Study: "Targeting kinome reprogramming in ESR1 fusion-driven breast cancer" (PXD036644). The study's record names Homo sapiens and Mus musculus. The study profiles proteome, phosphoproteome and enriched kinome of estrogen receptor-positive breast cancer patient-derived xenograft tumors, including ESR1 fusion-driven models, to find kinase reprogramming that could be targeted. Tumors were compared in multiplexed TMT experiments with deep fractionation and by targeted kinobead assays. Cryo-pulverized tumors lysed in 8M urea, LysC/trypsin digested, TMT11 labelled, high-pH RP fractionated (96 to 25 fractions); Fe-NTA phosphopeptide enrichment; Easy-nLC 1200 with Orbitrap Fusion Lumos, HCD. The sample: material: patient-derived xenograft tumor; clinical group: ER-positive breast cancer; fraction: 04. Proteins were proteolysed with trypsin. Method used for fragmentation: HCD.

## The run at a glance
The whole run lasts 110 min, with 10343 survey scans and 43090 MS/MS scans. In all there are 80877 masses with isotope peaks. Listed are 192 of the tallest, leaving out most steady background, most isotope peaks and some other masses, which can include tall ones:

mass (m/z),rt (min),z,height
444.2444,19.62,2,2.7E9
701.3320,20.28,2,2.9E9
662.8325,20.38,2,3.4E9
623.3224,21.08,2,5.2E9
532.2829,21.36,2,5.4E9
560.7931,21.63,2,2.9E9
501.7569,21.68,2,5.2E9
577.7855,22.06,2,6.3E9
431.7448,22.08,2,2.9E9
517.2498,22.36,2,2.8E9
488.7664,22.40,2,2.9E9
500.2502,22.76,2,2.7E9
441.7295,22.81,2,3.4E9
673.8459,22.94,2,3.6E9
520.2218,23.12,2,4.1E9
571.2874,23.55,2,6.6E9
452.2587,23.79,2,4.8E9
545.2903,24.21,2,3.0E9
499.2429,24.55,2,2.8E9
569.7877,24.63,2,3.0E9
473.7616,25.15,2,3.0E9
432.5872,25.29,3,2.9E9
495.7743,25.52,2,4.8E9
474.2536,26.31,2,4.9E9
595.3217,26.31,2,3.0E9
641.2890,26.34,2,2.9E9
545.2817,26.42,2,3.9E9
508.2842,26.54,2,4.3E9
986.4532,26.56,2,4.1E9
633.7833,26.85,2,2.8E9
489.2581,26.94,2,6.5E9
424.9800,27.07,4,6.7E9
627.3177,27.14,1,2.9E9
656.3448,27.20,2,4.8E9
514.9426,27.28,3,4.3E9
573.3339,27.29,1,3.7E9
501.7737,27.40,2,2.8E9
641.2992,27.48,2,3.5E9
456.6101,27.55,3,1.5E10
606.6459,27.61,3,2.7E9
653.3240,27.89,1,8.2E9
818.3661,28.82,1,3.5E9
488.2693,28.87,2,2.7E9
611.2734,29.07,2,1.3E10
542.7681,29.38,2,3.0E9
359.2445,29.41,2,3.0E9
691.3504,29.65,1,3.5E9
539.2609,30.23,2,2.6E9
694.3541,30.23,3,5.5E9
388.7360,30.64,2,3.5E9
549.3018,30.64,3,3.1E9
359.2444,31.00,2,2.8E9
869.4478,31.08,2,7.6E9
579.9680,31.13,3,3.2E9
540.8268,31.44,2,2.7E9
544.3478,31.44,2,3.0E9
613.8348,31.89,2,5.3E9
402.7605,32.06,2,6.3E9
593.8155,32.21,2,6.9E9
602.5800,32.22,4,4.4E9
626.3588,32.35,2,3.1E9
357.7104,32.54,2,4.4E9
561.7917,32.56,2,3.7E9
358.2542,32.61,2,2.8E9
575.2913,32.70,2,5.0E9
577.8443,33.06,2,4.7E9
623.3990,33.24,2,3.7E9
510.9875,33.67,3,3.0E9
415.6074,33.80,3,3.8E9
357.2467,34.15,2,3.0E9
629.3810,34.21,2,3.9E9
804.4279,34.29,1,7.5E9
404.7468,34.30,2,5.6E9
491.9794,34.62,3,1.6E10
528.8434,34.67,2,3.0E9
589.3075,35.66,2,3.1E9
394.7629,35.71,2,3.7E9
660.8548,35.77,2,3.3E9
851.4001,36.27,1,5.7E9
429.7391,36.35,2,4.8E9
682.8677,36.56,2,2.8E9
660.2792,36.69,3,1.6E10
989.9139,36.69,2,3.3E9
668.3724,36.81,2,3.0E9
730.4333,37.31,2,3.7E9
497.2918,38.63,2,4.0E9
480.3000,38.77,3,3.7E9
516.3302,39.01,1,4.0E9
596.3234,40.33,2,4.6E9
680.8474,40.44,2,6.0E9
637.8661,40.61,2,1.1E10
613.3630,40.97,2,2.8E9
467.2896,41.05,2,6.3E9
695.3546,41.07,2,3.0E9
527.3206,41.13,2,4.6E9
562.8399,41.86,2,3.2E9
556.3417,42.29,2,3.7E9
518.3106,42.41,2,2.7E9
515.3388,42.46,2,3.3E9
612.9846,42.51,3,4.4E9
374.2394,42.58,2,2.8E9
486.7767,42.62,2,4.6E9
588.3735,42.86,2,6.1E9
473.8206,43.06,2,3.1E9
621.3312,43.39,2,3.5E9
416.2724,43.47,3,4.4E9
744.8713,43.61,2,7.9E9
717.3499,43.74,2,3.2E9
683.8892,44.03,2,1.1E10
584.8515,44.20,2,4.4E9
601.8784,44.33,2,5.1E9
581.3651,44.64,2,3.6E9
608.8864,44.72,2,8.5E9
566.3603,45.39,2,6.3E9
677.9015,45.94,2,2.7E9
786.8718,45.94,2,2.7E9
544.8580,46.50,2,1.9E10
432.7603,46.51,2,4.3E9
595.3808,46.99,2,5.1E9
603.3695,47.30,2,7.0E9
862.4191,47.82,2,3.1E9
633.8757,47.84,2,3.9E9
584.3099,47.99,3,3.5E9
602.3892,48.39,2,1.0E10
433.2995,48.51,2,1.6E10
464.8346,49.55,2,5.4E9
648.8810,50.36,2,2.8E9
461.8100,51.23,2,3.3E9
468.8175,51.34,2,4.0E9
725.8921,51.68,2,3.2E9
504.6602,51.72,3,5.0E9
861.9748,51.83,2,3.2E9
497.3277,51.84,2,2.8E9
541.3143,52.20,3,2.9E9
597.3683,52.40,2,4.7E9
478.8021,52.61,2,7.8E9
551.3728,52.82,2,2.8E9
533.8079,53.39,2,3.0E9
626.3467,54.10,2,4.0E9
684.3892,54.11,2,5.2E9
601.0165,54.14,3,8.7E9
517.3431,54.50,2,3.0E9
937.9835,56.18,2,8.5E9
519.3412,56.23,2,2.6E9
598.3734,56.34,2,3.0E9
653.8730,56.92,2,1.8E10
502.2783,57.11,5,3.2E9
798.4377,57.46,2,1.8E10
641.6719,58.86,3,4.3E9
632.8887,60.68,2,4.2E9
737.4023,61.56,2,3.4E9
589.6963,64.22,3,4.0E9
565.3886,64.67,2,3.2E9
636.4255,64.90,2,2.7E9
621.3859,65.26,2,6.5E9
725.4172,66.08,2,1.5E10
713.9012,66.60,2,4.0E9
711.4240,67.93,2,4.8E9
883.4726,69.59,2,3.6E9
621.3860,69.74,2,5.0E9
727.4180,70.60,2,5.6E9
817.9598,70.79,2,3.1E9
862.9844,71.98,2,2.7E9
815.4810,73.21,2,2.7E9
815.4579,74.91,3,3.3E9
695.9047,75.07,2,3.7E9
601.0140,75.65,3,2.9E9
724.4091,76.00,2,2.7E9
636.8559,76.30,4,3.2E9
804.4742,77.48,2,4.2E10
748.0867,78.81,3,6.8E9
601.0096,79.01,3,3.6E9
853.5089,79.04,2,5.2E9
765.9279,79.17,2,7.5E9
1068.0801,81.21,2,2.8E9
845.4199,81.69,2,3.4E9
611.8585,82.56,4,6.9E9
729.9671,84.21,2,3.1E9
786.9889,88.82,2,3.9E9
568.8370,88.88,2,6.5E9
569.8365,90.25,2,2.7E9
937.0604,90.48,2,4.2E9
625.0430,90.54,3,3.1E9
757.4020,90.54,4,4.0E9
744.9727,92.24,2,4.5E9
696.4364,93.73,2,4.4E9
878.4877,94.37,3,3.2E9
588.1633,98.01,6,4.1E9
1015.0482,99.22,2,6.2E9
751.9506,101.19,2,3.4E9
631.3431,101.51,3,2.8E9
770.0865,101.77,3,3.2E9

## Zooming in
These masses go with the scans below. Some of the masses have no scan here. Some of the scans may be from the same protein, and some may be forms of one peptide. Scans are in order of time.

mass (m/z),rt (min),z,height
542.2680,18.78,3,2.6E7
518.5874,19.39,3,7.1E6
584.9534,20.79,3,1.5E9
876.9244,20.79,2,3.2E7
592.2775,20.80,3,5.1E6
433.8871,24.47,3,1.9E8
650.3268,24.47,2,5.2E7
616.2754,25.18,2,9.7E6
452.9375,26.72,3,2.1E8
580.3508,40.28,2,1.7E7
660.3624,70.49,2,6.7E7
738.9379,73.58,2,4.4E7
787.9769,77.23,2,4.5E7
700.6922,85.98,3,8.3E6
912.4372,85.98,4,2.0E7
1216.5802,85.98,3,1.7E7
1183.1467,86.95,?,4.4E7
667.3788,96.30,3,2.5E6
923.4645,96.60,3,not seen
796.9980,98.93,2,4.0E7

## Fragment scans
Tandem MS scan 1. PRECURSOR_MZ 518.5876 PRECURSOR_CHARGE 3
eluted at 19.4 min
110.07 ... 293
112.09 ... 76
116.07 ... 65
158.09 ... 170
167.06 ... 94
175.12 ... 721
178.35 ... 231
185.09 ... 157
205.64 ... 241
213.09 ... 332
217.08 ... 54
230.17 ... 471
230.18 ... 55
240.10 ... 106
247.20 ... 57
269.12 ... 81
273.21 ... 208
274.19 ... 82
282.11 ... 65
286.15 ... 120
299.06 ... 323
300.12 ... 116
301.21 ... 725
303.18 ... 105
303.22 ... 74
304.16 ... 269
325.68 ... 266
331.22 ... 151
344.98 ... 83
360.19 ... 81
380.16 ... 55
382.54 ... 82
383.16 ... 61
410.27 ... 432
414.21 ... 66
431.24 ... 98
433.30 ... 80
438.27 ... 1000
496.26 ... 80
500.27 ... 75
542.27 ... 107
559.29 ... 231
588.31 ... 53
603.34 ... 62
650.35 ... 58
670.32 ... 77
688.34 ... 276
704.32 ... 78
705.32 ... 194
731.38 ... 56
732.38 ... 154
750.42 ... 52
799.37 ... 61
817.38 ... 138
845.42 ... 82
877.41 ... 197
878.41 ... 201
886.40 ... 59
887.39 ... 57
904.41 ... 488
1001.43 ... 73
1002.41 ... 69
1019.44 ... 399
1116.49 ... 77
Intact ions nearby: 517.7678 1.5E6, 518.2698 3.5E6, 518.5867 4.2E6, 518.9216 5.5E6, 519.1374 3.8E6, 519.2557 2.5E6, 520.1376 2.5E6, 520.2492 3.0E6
Ions assigned: 175.12 is y1 +R, 303.18 is y2 +Q, 431.24 is y3 +Q, 559.29 is y4 +Q, 688.34 is y5 +E, 817.38 is y6 +E, 904.41 is y7 +S, 1019.44 is y8 +D, 1116.49 is y9 +P, 301.21 is b1 +[TMT6plex]-A, 438.27 is b2 +H, 650.35 is b4 +PD, 325.68 is b4(2+), 158.09 is y1-NH3, 286.15 is y2-NH3, 414.21 is y3-NH3, 542.27 is y4-NH3, 670.32 is y5-H2O, 799.37 is y6-H2O, 886.40 is y7-H2O, 887.39 is y7-NH3, 1001.43 is y8-H2O, 1002.41 is y8-NH3, 360.19 is b5-H2O(2+), 273.21 is a1, 410.27 is a2, 185.09 is internal-PD-CO, 213.09 is internal-PD, 217.08 is internal-SE, 282.11 is internal-PDS-H2O, 300.12 is internal-PDS, 110.07 is Imm-H, 112.09 is Imm-R-NH3, 230.17 is cleaved tag
Proposed peptides:
#1 [TMT6plex]-AHPDSEEQQQR (prob. 99%)
Source protein: Talin-1 (TLN1, Q9Y490, Homo sapiens)

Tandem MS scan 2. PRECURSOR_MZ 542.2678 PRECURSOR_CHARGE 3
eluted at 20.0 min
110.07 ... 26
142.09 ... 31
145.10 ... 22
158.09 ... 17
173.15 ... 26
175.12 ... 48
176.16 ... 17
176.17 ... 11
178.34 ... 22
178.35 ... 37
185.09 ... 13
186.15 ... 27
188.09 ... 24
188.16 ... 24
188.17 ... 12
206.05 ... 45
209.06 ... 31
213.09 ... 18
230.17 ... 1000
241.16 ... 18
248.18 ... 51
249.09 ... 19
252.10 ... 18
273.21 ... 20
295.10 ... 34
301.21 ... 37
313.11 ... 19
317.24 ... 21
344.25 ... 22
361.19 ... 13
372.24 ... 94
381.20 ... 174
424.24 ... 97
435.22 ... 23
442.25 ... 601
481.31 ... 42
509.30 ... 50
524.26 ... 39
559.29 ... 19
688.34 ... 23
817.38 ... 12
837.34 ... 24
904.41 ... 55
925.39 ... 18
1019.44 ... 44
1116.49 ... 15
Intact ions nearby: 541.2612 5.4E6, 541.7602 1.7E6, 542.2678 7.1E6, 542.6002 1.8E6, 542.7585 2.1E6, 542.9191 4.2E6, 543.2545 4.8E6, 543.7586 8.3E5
Relative to scan 1, this peptide measures about 71.04 Da heavier. Shared peaks include scan 1's b1, y1, y4, y5, y6, y7, y8 and y9. Moved by the same mass, divided by the ion's charge: scan 1's b2 to 509.30 (b3 here), b4(2+) to 361.19 (b5(2+) here).
Ions assigned: 175.12 is y1 +R, 559.29 is y4 +QQQ, 688.34 is y5 +E, 817.38 is y6 +E, 904.41 is y7 +S, 1019.44 is y8 +D, 1116.49 is y9 +P, 301.21 is b1 +[TMT6plex]-A, 372.24 is b2 +A, 509.30 is b3 +H, 361.19 is b5(2+) +PD, 158.09 is y1-NH3, 273.21 is a1, 344.25 is a2, 481.31 is a3, 110.07 is Imm-H, 230.17 is cleaved tag
Proposed peptides:
#1 [TMT6plex]-AAHPDSEEQQQR (prob. 99%)
Source protein: Talin-1 (TLN1, Q9Y490, Homo sapiens)

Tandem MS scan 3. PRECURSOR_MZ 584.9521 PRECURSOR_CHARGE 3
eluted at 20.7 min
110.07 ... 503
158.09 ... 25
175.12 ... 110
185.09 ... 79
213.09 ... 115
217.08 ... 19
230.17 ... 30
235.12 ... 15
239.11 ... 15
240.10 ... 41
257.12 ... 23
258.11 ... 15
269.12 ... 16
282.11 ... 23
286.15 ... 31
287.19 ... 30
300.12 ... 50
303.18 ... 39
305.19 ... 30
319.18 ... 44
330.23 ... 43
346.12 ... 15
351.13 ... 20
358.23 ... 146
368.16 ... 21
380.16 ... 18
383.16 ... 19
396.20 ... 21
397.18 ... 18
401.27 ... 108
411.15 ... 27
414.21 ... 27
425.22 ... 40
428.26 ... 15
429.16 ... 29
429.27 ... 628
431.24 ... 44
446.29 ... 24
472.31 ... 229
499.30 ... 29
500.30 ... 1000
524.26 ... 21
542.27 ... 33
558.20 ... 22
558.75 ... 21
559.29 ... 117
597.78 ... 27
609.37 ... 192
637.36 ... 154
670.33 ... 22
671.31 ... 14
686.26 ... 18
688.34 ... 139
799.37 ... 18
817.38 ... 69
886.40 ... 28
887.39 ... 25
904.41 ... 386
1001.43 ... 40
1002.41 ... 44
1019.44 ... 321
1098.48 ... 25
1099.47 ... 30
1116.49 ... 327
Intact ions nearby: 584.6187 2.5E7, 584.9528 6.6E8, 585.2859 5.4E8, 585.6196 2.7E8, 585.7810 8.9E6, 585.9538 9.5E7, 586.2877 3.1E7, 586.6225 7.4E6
Relative to scan 2, the neutral mass is about 128.05 Da heavier. Recurring here: that scan's y1, y4, y5, y6, y7, y8 and y9. Shifted by that mass, divided by the ion's charge: scan 2's b1 to 429.27 (b3 here), b2 to 500.30 (b4 here), b3 to 637.36 (b5 here), b5(2+) to 425.22 (b7(2+) here).
Ions assigned: 175.12 is y1 +R, 303.18 is y2 +Q, 431.24 is y3 +Q, 559.29 is y4 +Q, 688.34 is y5 +E, 817.38 is y6 +E, 904.41 is y7 +S, 1019.44 is y8 +D, 1116.49 is y9 +P, 558.75 is y9(2+), 287.19 is b1 +[TMT6plex]-G, 358.23 is b2 +A, 429.27 is b3 +A, 500.30 is b4 +A, 637.36 is b5 +H, 319.18 is b5(2+), 425.22 is b7(2+) +PD, 597.78 is b10(2+) +SEE, 158.09 is y1-NH3, 286.15 is y2-NH3, 414.21 is y3-NH3, 542.27 is y4-NH3, 670.33 is y5-H2O, 671.31 is y5-NH3, 799.37 is y6-H2O, 886.40 is y7-H2O, 887.39 is y7-NH3, 1001.43 is y8-H2O, 1002.41 is y8-NH3, 1098.48 is y9-H2O, 1099.47 is y9-NH3, 524.26 is b9-H2O(2+), 330.23 is a2, 401.27 is a3, 472.31 is a4, 609.37 is a5, 185.09 is internal-PD-CO, 213.09 is internal-PD, 217.08 is internal-SE, 235.12 is internal-HP, 240.10 is internal-EQ-H2O, 257.12 is internal-QQ, 258.11 is internal-EQ, 282.11 is internal-PDS-H2O, 300.12 is internal-PDS, 346.12 is internal-SEE, 429.16 is internal-PDSE, 558.20 is internal-PDSEE, 686.26 is internal-PDSEEQ, 110.07 is Imm-H, 230.17 is cleaved tag
Proposed peptides:
#1 [TMT6plex]-GAAAHPDSEEQQQR (prob. 99%)
Source protein: Talin-1 (TLN1, Q9Y490, Homo sapiens)

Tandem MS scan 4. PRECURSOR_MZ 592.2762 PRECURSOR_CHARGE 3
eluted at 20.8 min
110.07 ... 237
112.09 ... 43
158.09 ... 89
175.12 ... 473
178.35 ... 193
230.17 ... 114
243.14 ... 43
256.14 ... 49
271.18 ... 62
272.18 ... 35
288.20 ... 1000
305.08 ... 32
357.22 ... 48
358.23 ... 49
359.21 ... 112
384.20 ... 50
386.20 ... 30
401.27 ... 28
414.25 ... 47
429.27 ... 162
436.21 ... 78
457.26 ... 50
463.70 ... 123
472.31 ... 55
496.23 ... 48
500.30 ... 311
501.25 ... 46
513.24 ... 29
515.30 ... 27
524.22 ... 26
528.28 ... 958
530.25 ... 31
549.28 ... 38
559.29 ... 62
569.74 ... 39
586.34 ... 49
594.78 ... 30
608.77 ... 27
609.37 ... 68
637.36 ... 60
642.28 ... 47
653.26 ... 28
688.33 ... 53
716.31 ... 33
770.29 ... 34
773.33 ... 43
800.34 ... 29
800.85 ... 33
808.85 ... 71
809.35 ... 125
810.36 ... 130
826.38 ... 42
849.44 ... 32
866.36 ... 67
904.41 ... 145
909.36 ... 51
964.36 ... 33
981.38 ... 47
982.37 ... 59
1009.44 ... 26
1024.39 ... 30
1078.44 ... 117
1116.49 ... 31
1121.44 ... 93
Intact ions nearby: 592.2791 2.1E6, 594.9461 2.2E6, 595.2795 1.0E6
Against scan 3, this peptide measures about 21.97 Da heavier. The peaks in common include that scan's b2, b3, b4, b5, y1, y4, y5 and y7. Shifted by that mass, divided by the ion's charge: scan 3's b7(2+) to 436.21, b10(2+) to 608.77, y9(2+) to 569.74.
Ions assigned: 175.12 is y1 +R, 559.29 is y4 +QQQ, 688.33 is y5 +E, 904.41 is y7 +SE, 569.74 is y9(2+) +PD[Cation:Na], 358.23 is b2 +[TMT6plex]-GA, 429.27 is b3 +A, 500.30 is b4 +A, 637.36 is b5 +H, 436.21 is b7(2+) +PD[Cation:Na], 608.77 is b10(2+) +SEE, 158.09 is y1-NH3, 1024.39 is y8-NH3, 1121.44 is y9-NH3, 401.27 is a3, 472.31 is a4, 609.37 is a5, 110.07 is Imm-H, 112.09 is Imm-R-NH3, 230.17 is cleaved tag
Proposed peptides:
#1 [TMT6plex]-GAAAHPDSEEQQQR and a sodium ion in place of a proton (+21.982 Da), position not fixed by the fragments (prob. 90%)
Source protein: Talin-1 (TLN1, Q9Y490, Homo sapiens)

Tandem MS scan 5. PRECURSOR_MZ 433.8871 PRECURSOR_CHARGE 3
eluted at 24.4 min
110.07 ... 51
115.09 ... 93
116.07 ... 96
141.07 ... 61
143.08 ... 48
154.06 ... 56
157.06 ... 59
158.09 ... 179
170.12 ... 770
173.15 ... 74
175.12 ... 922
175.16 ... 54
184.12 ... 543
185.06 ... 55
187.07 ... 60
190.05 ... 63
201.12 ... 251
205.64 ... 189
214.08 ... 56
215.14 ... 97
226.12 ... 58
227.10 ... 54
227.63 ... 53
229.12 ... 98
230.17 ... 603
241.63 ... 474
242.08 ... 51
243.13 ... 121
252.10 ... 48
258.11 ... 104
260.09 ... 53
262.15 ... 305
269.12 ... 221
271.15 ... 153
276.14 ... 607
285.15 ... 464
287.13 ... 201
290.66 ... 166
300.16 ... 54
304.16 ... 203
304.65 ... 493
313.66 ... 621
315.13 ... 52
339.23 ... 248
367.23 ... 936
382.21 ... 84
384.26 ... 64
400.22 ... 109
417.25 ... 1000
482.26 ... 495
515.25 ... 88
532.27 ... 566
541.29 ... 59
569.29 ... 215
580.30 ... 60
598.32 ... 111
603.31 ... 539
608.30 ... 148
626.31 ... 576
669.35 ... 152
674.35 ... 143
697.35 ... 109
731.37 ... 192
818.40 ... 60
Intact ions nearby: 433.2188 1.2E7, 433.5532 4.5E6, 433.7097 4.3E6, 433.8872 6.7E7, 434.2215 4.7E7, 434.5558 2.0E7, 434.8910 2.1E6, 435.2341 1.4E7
Ions assigned: 175.12 is y1 +R, 304.16 is y2 +E, 417.25 is y3 +L, 532.27 is y4 +D, 603.31 is y5 +A, 674.35 is y6 +A, 731.37 is y7 +G, 818.40 is y8 +S, 367.23 is b1 +[TMT6plex]-H, 184.12 is b1(2+), 482.26 is b2 +D, 241.63 is b2(2+), 569.29 is b3 +S, 285.15 is b3(2+), 626.31 is b4 +G, 313.66 is b4(2+), 697.35 is b5 +A, 158.09 is y1-NH3, 287.13 is y2-NH3, 400.22 is y3-NH3, 515.25 is y4-NH3, 276.14 is b3-H2O(2+), 608.30 is b4-H2O, 304.65 is b4-H2O(2+), 339.23 is a1, 541.29 is a3, 598.32 is a4, 669.35 is a5, 115.09 is internal-AA-CO, 143.08 is internal-AA, 187.07 is internal-AD, 201.12 is internal-DL-CO, 215.14 is internal-LE-CO, 229.12 is internal-DL, 242.08 is internal-DSG-H2O, 243.13 is internal-LE, 258.11 is internal-AAD, 260.09 is internal-DSG, 300.16 is internal-ADL, 315.13 is internal-GAAD, 110.07 is Imm-H, 230.17 is cleaved tag
Proposed peptides:
#1 [TMT6plex]-HDSGAADLER (prob. 99%)
Source protein: Huntingtin-interacting protein K (HYPK, Q9NX55, Homo sapiens)

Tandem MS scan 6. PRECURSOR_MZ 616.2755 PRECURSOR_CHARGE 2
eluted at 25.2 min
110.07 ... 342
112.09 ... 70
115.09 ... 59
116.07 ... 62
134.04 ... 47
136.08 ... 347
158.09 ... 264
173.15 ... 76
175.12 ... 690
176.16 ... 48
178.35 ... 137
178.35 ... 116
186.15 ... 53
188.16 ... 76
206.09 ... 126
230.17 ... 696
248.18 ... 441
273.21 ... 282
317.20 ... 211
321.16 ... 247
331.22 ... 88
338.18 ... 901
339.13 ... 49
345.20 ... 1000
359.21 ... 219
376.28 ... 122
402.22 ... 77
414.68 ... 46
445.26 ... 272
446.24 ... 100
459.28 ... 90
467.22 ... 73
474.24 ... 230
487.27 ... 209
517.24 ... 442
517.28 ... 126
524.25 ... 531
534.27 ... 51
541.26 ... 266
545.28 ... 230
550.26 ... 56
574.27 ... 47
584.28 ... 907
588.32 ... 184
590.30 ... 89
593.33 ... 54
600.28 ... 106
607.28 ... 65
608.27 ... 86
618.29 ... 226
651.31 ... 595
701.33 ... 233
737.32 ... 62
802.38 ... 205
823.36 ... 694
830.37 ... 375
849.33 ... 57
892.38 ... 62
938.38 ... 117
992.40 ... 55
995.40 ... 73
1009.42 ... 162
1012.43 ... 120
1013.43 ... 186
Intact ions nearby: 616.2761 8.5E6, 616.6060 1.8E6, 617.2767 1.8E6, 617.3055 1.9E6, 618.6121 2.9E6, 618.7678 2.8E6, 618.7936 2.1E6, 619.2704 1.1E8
Ions assigned: 175.12 is y1 +R, 338.18 is y2 +Y, 467.22 is y3 +E, 345.20 is b1 +[TMT6plex]-N[Deamidated], 402.22 is b2 +G, 517.24 is b3 +D, 618.29 is b4 +T, 158.09 is y1-NH3, 321.16 is y2-NH3, 550.26 is y4-CH4SO, 651.31 is y5-CH4SO, 823.36 is y7-CH4SO, 600.28 is b4-H2O, 701.33 is b5-CH4SO, 830.37 is b6-CH4SO, 317.20 is a1, 590.30 is a4, 584.28 is precursor-CH4SO(2+), 112.09 is Imm-R-NH3, 136.08 is Imm-Y, 230.17 is cleaved tag
Proposed peptides:
#1 [TMT6plex]-N[Deamidated]GDTM[Oxidation]EYR (prob. 99%)
Source protein: Talin-1 (TLN1, Q9Y490, Homo sapiens)

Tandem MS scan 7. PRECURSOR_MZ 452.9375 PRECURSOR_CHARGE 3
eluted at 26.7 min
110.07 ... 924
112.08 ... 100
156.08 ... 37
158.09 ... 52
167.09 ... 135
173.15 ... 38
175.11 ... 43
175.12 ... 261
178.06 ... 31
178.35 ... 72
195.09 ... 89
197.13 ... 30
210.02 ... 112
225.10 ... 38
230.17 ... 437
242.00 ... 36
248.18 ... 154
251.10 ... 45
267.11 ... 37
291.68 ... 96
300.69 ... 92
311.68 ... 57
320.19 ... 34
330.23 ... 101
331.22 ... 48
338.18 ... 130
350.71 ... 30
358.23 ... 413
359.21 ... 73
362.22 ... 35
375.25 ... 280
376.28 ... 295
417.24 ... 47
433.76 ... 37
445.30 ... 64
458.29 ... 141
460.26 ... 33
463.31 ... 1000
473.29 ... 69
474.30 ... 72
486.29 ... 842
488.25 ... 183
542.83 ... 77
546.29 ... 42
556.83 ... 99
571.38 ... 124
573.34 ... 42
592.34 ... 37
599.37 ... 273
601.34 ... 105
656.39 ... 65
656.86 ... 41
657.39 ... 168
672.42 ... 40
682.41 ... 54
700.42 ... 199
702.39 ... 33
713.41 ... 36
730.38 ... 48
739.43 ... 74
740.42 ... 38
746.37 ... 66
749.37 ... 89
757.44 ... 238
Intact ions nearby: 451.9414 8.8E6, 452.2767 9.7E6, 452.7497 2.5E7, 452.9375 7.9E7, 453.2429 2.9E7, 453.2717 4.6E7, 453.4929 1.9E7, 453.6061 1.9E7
Ions assigned: 376.28 is y1 +K[TMT6plex], 463.31 is y2 +S, 300.69 is y3(2+) +H, 657.39 is y4 +G, 358.23 is b1 +[TMT6plex]-Q, 486.29 is b2 +Q, 599.37 is b3 +L, 700.42 is b4 +T, 757.44 is b5 +G, 445.30 is y2-H2O, 291.68 is y3-H2O(2+), 320.19 is y4-H2O(2+), 682.41 is b4-H2O, 739.43 is b5-H2O, 330.23 is a1, 458.29 is a2, 571.38 is a3, 672.42 is a4, 167.09 is internal-GH-CO, 195.09 is internal-GH, 225.10 is internal-HS, 110.07 is Imm-H, 230.17 is cleaved tag
Proposed peptides:
#1 [TMT6plex]-QQLTGHSK[TMT6plex] (prob. 99%)
Source protein: Talin-1 (TLN1, Q9Y490, Homo sapiens)

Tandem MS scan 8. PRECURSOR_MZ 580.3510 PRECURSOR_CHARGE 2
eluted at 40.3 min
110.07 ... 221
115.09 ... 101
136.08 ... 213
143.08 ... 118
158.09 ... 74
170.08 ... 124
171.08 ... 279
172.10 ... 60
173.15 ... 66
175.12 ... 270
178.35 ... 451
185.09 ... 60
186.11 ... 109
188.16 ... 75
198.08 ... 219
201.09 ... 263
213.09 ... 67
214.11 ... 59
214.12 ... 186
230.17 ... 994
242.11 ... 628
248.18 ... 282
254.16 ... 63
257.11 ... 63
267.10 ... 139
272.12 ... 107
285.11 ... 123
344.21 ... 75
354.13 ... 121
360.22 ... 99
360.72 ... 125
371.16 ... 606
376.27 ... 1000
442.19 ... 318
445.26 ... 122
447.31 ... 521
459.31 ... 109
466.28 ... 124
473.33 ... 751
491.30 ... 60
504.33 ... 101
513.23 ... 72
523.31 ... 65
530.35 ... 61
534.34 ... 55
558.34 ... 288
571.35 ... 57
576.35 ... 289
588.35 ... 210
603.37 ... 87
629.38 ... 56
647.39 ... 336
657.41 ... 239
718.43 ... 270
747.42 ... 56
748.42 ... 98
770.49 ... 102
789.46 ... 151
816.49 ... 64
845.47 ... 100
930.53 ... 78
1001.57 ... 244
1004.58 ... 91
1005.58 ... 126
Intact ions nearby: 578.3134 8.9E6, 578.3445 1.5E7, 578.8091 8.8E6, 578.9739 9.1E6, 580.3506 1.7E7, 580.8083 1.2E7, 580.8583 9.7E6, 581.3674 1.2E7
Ions assigned: 175.12 is y1 +R, 816.49 is y7, 344.21 is b1 +[TMT6plex]-N, 445.26 is b2 +T, 558.34 is b3 +L, 657.41 is b4 +V, 770.49 is b5 +L, 158.09 is y1-NH3, 530.35 is a3, 571.35 is precursor-H2O(2+), 230.17 is cleaved tag
Proposed peptides:
#1 [TMT6plex]-NTLVLQSR (prob. 90%)
Source protein: AP-5 complex subunit beta-1 (AP5B1, Q2VPB7, Homo sapiens)

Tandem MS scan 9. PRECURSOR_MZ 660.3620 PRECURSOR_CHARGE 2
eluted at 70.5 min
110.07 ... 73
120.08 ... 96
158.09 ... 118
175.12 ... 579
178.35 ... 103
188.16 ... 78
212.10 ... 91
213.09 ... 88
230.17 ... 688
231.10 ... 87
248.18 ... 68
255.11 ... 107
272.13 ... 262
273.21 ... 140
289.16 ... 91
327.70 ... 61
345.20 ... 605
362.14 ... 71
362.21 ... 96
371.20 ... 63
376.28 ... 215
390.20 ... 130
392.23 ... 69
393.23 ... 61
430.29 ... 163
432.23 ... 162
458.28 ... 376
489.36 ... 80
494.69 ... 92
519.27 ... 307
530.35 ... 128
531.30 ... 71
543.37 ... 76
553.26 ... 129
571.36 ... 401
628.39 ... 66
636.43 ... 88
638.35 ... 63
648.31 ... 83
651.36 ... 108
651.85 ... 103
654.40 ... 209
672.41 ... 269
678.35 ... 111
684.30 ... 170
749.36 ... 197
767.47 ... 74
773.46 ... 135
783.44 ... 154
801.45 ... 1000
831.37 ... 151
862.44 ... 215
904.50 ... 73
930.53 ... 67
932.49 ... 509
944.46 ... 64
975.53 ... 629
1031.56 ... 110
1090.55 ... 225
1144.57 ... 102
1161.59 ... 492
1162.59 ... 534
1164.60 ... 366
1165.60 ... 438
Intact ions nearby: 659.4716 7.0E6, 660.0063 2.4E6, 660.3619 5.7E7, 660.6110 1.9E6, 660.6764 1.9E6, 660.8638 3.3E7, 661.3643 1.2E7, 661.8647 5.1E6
Ions assigned: 175.12 is y1 +R, 289.16 is y2 +N, 519.27 is y4 +MV, 648.31 is y5 +E, 749.36 is y6 +T, 862.44 is y7 +L, 975.53 is y8 +L, 345.20 is b1 +[TMT6plex]-D, 458.28 is b2 +L, 571.36 is b3 +L, 672.41 is b4 +T, 801.45 is b5 +E, 932.49 is b6 +M, 1031.56 is b7 +V, 158.09 is y1-NH3, 272.13 is y2-NH3, 371.20 is y3-NH3, 654.40 is b4-H2O, 783.44 is b5-H2O, 430.29 is a2, 543.37 is a3, 773.46 is a5, 904.50 is a6, 651.36 is precursor-H2O(2+), 651.85 is precursor-NH3(2+), 213.09 is internal-TE-H2O, 231.10 is internal-TE, 362.14 is internal-TEM, 230.17 is cleaved tag
Proposed peptides:
#1 [TMT6plex]-DLLTEMVNR (prob. 99%)
Source protein: Exportin-2 (Cse1l, Q9ERK4, Mus musculus)

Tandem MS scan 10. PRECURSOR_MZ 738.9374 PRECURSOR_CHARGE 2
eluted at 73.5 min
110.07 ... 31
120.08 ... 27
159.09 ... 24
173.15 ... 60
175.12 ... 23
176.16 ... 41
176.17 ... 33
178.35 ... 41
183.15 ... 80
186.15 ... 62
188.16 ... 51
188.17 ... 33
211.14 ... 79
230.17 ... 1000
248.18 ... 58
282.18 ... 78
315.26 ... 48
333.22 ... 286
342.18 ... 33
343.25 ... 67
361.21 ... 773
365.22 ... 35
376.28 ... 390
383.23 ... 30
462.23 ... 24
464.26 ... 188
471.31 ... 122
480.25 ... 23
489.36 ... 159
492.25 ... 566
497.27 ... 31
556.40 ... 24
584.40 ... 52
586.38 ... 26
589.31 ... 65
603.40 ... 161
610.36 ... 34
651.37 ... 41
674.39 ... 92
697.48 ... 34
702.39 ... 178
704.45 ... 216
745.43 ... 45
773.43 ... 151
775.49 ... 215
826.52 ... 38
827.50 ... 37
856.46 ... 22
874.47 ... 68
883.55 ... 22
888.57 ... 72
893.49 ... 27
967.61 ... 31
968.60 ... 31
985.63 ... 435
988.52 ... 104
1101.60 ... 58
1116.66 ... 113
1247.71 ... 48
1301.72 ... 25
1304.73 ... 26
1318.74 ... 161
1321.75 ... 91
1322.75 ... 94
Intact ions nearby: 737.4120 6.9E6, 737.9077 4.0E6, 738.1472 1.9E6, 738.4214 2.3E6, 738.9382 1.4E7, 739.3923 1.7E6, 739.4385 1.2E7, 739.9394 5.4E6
Ions assigned: 376.28 is y1 +K[TMT6plex], 489.36 is y2 +L, 603.40 is y3 +N, 704.45 is y4 +T, 775.49 is y5 +A, 888.57 is y6 +L, 985.63 is y7 +P, 1116.66 is y8 +M, 361.21 is b1 +[TMT6plex]-M, 492.25 is b2 +M, 589.31 is b3 +P, 702.39 is b4 +L, 773.43 is b5 +A, 874.47 is b6 +T, 988.52 is b7 +N, 1101.60 is b8 +L, 586.38 is y3-NH3, 967.61 is y7-H2O, 968.60 is y7-NH3, 856.46 is b6-H2O, 333.22 is a1, 464.26 is a2, 674.39 is a4, 745.43 is a5, 183.15 is internal-PL-CO, 211.14 is internal-PL, 282.18 is internal-PLA, 342.18 is internal-MPL, 383.23 is internal-PLAT, 497.27 is internal-PLATN, 610.36 is internal-PLATNL, 230.17 is cleaved tag
Proposed peptides:
#1 [TMT6plex]-MMPLATNLK[TMT6plex] (prob. 99%)
Source protein: Apolipoprotein A-IV (Apoa4, P06728, Mus musculus)

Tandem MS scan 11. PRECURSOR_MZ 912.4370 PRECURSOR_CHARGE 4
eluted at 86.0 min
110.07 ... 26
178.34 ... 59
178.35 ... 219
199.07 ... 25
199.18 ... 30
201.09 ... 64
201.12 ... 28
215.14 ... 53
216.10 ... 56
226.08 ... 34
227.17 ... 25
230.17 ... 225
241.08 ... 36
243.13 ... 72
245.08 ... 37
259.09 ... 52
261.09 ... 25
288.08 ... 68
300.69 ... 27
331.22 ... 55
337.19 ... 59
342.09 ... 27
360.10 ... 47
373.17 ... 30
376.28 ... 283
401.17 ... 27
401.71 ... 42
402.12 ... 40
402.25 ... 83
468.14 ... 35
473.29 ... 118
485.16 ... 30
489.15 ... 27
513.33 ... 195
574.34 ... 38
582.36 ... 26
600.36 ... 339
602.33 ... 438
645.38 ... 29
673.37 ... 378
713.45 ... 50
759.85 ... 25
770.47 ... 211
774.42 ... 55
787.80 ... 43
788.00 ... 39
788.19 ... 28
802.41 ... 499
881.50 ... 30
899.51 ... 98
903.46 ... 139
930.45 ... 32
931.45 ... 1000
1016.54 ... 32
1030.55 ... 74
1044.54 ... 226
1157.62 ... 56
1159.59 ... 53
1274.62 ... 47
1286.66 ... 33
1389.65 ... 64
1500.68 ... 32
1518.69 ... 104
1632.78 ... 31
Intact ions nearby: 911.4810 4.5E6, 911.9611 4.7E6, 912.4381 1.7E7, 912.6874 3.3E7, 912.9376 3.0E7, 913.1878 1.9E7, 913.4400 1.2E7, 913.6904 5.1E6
Ions assigned: 376.28 is y1 +K[TMT6plex], 513.33 is y2 +H, 600.36 is y3 +S, 300.69 is y3(2+), 713.45 is y4 +I, 770.47 is y5 +G, 899.51 is y6 +E, 1030.55 is y7 +M, 1159.59 is y8 +E, 1274.62 is y9 +D, 1389.65 is y10 +D, 1518.69 is y11 +E, 759.85 is y11(2+), 930.45 is y14(2+) +DLI, 331.22 is b1 +[TMT6plex]-T, 402.25 is b2 +A, 473.29 is b3 +A, 602.33 is b4 +E, 673.37 is b5 +A, 802.41 is b6 +E, 931.45 is b7 +E, 1044.54 is b8 +I, 1157.62 is b9 +L, 1286.66 is b10 +E, 582.36 is y3-H2O, 881.50 is y6-H2O, 1500.68 is y11-H2O, 574.34 is a4, 645.38 is a5, 774.42 is a6, 903.46 is a7, 1016.54 is a8, 199.18 is internal-IL-CO, 201.09 is internal-AE, 201.12 is internal-IS, 215.14 is internal-EI-CO, 216.10 is internal-NT, 227.17 is internal-IL, 241.08 is internal-EE-H2O, 243.13 is internal-EI, 245.08 is internal-ED, 259.09 is internal-EE, 261.09 is internal-EM, 288.08 is internal-GDD, 342.09 is internal-EDD-H2O, 360.10 is internal-EDD, 401.17 is internal-AEAE, 402.12 is internal-NGDD, 489.15 is internal-EDDE, 110.07 is Imm-H, 230.17 is cleaved tag
Proposed peptides:
#1 [TMT6plex]-TAAEAEEILENTNGDDLIEDDEMEGISHK[TMT6plex] (prob. 99%)
Source protein: HEAT repeat-containing protein 3 (HEATR3, Q7Z4Q2, Homo sapiens)

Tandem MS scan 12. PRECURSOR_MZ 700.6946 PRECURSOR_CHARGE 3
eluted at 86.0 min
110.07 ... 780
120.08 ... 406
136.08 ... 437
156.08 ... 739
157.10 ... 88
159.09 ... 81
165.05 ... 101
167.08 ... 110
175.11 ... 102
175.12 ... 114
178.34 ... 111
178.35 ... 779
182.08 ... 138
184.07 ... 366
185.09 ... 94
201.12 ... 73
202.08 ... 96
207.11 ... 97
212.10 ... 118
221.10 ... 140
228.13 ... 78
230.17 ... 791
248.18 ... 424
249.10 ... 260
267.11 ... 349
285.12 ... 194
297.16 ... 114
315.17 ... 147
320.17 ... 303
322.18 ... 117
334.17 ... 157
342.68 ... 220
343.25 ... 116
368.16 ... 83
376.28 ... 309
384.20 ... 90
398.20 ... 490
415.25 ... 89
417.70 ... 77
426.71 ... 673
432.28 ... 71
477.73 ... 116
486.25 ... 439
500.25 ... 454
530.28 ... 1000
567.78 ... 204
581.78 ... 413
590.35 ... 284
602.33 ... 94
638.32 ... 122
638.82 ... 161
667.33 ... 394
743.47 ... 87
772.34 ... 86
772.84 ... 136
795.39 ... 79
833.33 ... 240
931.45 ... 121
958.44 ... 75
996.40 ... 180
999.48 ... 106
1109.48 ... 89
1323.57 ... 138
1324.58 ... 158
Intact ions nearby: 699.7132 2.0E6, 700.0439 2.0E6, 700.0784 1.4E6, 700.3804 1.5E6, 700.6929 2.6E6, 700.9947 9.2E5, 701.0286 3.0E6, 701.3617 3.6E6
Ions assigned: 156.08 is y1 +H, 285.12 is y2 +E, 398.20 is y3 +I, 415.25 is b2 +[TMT6plex]-AN, 530.28 is b3 +D, 667.33 is b4 +H, 334.17 is b4(2+), 795.39 is b5 +Q, 426.71 is b6(2+) +G, 999.48 is b7 +F, 500.25 is b7(2+), 581.78 is b8(2+) +Y, 638.32 is b9(2+) +L, 267.11 is y2-H2O, 417.70 is b6-H2O(2+), 184.07 is internal-NS-H2O, 201.12 is internal-SI, 202.08 is internal-NS, 228.13 is internal-LN, 297.16 is internal-LNS-H2O, 315.17 is internal-LNS, 368.16 is internal-GFY, 110.07 is Imm-H, 120.08 is Imm-F, 136.08 is Imm-Y, 230.17 is cleaved tag, 638.82 is b9(2+) M+1
Proposed peptides:
#1 [TMT6plex]-ANDHQGFYLLNSIIEH (prob. 99%)
Source protein: Exportin-2 (Cse1l, Q9ERK4, Mus musculus)

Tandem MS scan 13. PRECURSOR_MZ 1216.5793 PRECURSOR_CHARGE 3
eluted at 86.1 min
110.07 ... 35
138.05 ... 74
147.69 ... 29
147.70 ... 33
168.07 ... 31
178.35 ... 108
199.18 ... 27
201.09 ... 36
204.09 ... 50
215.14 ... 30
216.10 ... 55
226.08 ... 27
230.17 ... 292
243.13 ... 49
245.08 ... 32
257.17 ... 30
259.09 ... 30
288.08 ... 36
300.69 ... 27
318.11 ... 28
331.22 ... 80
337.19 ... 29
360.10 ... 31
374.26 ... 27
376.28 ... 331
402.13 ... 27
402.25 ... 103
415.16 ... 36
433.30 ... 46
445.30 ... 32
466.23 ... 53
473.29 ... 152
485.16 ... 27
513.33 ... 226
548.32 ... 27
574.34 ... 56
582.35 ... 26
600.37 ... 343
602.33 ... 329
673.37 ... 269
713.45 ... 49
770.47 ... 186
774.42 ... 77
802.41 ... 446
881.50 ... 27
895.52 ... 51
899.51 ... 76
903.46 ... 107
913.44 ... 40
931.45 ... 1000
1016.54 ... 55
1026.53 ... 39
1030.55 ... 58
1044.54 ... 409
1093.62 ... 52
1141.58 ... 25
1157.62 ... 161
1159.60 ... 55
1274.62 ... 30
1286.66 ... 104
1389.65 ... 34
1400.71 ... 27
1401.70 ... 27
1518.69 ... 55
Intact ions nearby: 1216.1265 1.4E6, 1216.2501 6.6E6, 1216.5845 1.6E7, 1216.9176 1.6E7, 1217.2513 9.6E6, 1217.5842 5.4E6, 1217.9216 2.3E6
Ions assigned: 376.28 is y1 +K[TMT6plex], 513.33 is y2 +H, 257.17 is y2(2+), 600.37 is y3 +S, 300.69 is y3(2+), 713.45 is y4 +I, 770.47 is y5 +G, 899.51 is y6 +E, 1030.55 is y7 +M, 1159.60 is y8 +E, 1274.62 is y9 +D, 1389.65 is y10 +D, 1518.69 is y11 +E, 331.22 is b1 +[TMT6plex]-T, 402.25 is b2 +A, 473.29 is b3 +A, 602.33 is b4 +E, 673.37 is b5 +A, 802.41 is b6 +E, 931.45 is b7 +E, 1044.54 is b8 +I, 1157.62 is b9 +L, 1286.66 is b10 +E, 1400.71 is b11 +N, 582.35 is y3-H2O, 881.50 is y6-H2O, 1141.58 is y8-H2O, 913.44 is b7-H2O, 1026.53 is b8-H2O, 374.26 is a2, 445.30 is a3, 574.34 is a4, 774.42 is a6, 903.46 is a7, 1016.54 is a8, 201.09 is internal-AE, 215.14 is internal-EI-CO, 216.10 is internal-NT, 243.13 is internal-EI, 245.08 is internal-ED, 259.09 is internal-EE, 288.08 is internal-GDD, 318.11 is internal-MEG, 360.10 is internal-EDD, 402.13 is internal-NGDD, 110.07 is Imm-H, 230.17 is cleaved tag, 1401.70 is b11 M+1
Proposed peptides:
#1 [TMT6plex]-TAAEAEEILENTNGDDLIEDDEMEGISHK[TMT6plex] isolated at M+1 (prob. 75%)
#2 [TMT6plex]-TAAEAEEILENTN[Deamidated]GDDLIEDDEMEGISHK[TMT6plex] (prob. 20%)
Either deamidation, or the instrument picked a heavier isotope.
Source protein: HEAT repeat-containing protein 3 (HEATR3, Q7Z4Q2, Homo sapiens)

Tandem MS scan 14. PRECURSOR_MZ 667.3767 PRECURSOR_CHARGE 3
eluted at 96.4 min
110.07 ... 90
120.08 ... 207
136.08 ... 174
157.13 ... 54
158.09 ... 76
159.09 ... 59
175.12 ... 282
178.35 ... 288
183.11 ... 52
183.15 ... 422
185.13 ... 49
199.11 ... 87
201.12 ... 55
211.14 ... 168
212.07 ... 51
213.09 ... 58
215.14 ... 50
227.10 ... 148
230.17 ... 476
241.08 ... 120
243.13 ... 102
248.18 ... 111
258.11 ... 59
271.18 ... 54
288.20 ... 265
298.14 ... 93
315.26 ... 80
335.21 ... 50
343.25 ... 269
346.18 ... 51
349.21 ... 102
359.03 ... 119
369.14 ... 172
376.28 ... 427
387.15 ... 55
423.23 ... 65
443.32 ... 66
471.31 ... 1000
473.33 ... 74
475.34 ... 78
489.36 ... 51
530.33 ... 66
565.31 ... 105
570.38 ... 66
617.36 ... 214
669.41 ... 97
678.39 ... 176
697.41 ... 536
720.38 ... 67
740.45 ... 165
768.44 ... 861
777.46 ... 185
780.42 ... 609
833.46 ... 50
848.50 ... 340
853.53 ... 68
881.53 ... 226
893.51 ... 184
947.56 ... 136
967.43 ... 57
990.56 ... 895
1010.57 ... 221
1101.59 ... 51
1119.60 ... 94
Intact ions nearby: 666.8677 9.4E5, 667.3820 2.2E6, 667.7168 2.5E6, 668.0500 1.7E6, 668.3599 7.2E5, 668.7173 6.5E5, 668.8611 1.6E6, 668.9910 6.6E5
Ions assigned: 175.12 is y1 +R, 288.20 is y2 +L, 530.33 is y4 +LE, 617.36 is y5 +S, 780.42 is y6 +Y, 893.51 is y7 +I, 990.56 is y8 +P, 1119.60 is y9 +E, 343.25 is b1 +[TMT6plex]-L, 471.31 is b2 +Q, 697.41 is b4 +PE, 768.44 is b5 +A, 881.53 is b6 +L, 1010.57 is b7 +E, 158.09 is y1-NH3, 271.18 is y2-NH3, 1101.59 is y9-H2O, 315.26 is a1, 443.32 is a2, 669.41 is a4, 740.45 is a5, 853.53 is a6, 157.13 is internal-AL-CO, 183.11 is internal-SL-H2O, 183.15 is internal-PI-CO, 185.13 is internal-AL, 199.11 is internal-PE-CO, 201.12 is internal-SL, 211.14 is internal-PI, 215.14 is internal-LE-CO, 227.10 is internal-PE, 243.13 is internal-LE, 298.14 is internal-PEA, 136.08 is Imm-Y, 230.17 is cleaved tag
Proposed peptides:
#1 [TMT6plex]-LQPEALEPIYSLELR (prob. 99%)
Source protein: AP-5 complex subunit beta-1 (AP5B1, Q2VPB7, Homo sapiens)

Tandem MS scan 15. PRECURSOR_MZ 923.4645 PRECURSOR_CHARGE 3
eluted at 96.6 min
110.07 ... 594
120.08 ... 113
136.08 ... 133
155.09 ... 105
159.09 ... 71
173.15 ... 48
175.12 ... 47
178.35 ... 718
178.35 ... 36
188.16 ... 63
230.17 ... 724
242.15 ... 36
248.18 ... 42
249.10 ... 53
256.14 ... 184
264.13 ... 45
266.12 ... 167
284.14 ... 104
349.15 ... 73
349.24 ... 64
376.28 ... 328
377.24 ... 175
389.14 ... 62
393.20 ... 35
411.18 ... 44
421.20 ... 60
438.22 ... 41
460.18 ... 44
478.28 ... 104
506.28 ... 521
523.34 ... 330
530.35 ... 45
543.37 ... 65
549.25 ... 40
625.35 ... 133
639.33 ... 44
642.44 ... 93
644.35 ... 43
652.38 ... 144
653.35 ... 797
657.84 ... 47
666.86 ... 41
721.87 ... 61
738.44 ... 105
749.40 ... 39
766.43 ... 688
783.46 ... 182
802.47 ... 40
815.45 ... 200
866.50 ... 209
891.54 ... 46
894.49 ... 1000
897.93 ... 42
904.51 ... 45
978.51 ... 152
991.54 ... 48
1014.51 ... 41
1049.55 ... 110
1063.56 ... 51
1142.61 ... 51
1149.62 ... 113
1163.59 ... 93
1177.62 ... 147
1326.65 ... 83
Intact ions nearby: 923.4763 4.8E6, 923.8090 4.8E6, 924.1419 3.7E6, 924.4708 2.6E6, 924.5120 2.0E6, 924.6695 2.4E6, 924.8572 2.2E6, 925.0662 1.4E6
Ions assigned: 376.28 is y1 +K[TMT6plex], 523.34 is y2 +F, 652.38 is y3 +E, 815.45 is y4 +Y, 978.51 is y5 +Y, 1049.55 is y6 +A, 1163.59 is y7 +N, 1326.65 is y8 +Y, 377.24 is b1 +[TMT6plex]-F, 506.28 is b2 +E, 653.35 is b3 +F, 766.43 is b4 +L, 894.49 is b5 +Q, 991.54 is b6 +P, 1177.62 is b7 +W, 657.84 is b8(2+) +H, 721.87 is b9(2+) +Q, 349.24 is a1, 478.28 is a2, 625.35 is a3, 738.44 is a4, 866.50 is a5, 1149.62 is a7, 242.15 is internal-LQ, 256.14 is internal-PW-CO, 266.12 is internal-HQ, 284.14 is internal-PW, 349.15 is internal-YNA, 421.20 is internal-PWH, 549.25 is internal-QPWH, 110.07 is Imm-H, 120.08 is Imm-F, 136.08 is Imm-Y, 159.09 is Imm-W, 230.17 is cleaved tag
Proposed peptides:
#1 [TMT6plex]-FEFLQPWHQYNAYYEFK[TMT6plex] (prob. 99%)
Source protein: Splicing factor, suppressor of white-apricot homolog (SFSWAP, Q12872, Homo sapiens)

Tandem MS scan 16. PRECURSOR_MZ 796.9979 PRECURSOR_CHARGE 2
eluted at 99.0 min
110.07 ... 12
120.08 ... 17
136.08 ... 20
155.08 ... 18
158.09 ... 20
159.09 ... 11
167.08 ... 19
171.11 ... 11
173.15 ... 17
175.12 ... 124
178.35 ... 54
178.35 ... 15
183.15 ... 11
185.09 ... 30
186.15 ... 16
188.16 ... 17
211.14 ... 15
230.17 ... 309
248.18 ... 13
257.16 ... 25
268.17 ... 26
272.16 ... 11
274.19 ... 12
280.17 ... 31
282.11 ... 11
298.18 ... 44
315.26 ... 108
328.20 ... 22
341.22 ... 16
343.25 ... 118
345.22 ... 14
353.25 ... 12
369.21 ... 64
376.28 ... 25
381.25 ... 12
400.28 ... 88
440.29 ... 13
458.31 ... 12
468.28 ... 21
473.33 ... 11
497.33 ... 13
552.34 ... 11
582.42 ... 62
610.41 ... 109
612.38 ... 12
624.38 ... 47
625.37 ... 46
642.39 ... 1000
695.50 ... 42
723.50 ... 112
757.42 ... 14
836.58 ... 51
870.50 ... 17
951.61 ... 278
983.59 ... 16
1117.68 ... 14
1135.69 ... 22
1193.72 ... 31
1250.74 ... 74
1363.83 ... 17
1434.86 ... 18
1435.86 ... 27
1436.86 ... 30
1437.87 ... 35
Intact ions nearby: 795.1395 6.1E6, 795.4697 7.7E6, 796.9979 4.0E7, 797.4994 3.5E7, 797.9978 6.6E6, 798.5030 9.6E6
Ions assigned: 175.12 is y1 +R, 274.19 is y2 +V, 345.22 is y3 +A, 458.31 is y4 +L, 642.39 is y6 +PS, 757.42 is y7 +D, 870.50 is y8 +L, 983.59 is y9 +L, 1193.72 is y11 +PL, 1250.74 is y12 +G, 343.25 is b1 +[TMT6plex]-L, 400.28 is b2 +G, 497.33 is b3 +P, 610.41 is b4 +L, 723.50 is b5 +L, 836.58 is b6 +L, 951.61 is b7 +D, 1135.69 is b9 +PS, 158.09 is y1-NH3, 257.16 is y2-NH3, 328.20 is y3-NH3, 624.38 is y6-H2O, 625.37 is y6-NH3, 1117.68 is b9-H2O, 315.26 is a1, 582.42 is a4, 695.50 is a5, 155.08 is internal-GP, 167.08 is internal-PS-H2O, 171.11 is internal-AV, 183.15 is internal-PL-CO, 185.09 is internal-PS, 211.14 is internal-PL, 268.17 is internal-GPL, 272.16 is internal-SLA, 280.17 is internal-PSL-H2O, 298.18 is internal-PSL, 369.21 is internal-PSLA, 381.25 is internal-GPLL, 468.28 is internal-PSLAV, 552.34 is internal-PLLLD, 230.17 is cleaved tag
Proposed peptides:
#1 [TMT6plex]-LGPLLLDPSLAVR (prob. 99%)
Source protein: HEAT repeat-containing protein 3 (HEATR3, Q7Z4Q2, Homo sapiens)

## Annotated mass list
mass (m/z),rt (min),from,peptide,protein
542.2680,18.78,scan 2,[TMT6plex]-AAHPDSEEQQQR,TLN1
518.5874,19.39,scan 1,[TMT6plex]-AHPDSEEQQQR,TLN1
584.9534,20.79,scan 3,[TMT6plex]-GAAAHPDSEEQQQR,TLN1
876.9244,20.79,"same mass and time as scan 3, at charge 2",[TMT6plex]-GAAAHPDSEEQQQR,TLN1
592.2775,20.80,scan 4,"[TMT6plex]-GAAAHPDSEEQQQR plus a sodium ion in place of a proton (+21.982 Da), site not determined",TLN1
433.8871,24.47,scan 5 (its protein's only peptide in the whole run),[TMT6plex]-HDSGAADLER,HYPK (rests on one peptide)
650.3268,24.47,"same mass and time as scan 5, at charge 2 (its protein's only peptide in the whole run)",[TMT6plex]-HDSGAADLER,HYPK (rests on one peptide)
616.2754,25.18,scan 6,[TMT6plex]-N[Deamidated]GDTM[Oxidation]EYR,TLN1
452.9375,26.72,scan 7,[TMT6plex]-QQLTGHSK[TMT6plex],TLN1
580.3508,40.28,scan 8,[TMT6plex]-NTLVLQSR,AP5B1
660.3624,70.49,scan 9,[TMT6plex]-DLLTEMVNR,Cse1l
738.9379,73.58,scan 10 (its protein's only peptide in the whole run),[TMT6plex]-MMPLATNLK[TMT6plex],Apoa4 (rests on one peptide)
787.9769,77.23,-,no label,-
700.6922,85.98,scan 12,[TMT6plex]-ANDHQGFYLLNSIIEH,Cse1l
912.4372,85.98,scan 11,[TMT6plex]-TAAEAEEILENTNGDDLIEDDEMEGISHK[TMT6plex],HEATR3
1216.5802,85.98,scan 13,[TMT6plex]-TAAEAEEILENTNGDDLIEDDEMEGISHK[TMT6plex] isolated at M+1 (uncertain),HEATR3
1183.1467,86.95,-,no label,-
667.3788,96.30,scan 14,[TMT6plex]-LQPEALEPIYSLELR,AP5B1
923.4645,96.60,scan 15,[TMT6plex]-FEFLQPWHQYNAYYEFK[TMT6plex],SFSWAP
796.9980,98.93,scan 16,[TMT6plex]-LGPLLLDPSLAVR,HEATR3

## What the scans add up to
- Scans 1, 2, 3, 4, 6 and 7: 5 peptides of Talin-1 (TLN1, Q9Y490, Homo sapiens). These scans cover residues 75-82, 876-889 and 2267-2274 of its 2541 residues.
- Scans 8 and 14: 2 peptides of AP-5 complex subunit beta-1 (AP5B1, Q2VPB7, Homo sapiens). These scans cover residues 195-202 and 682-696 of its 878 residues.
- Scans 9 and 12: 2 peptides of Exportin-2 (Cse1l, Q9ERK4, Mus musculus). These scans cover residues 129-137 and 742-757 of its 971 residues.
- Scans 11, 13 and 16: 2 peptides of HEAT repeat-containing protein 3 (HEATR3, Q7Z4Q2, Homo sapiens). These scans cover residues 84-96 and 305-333 of its 680 residues.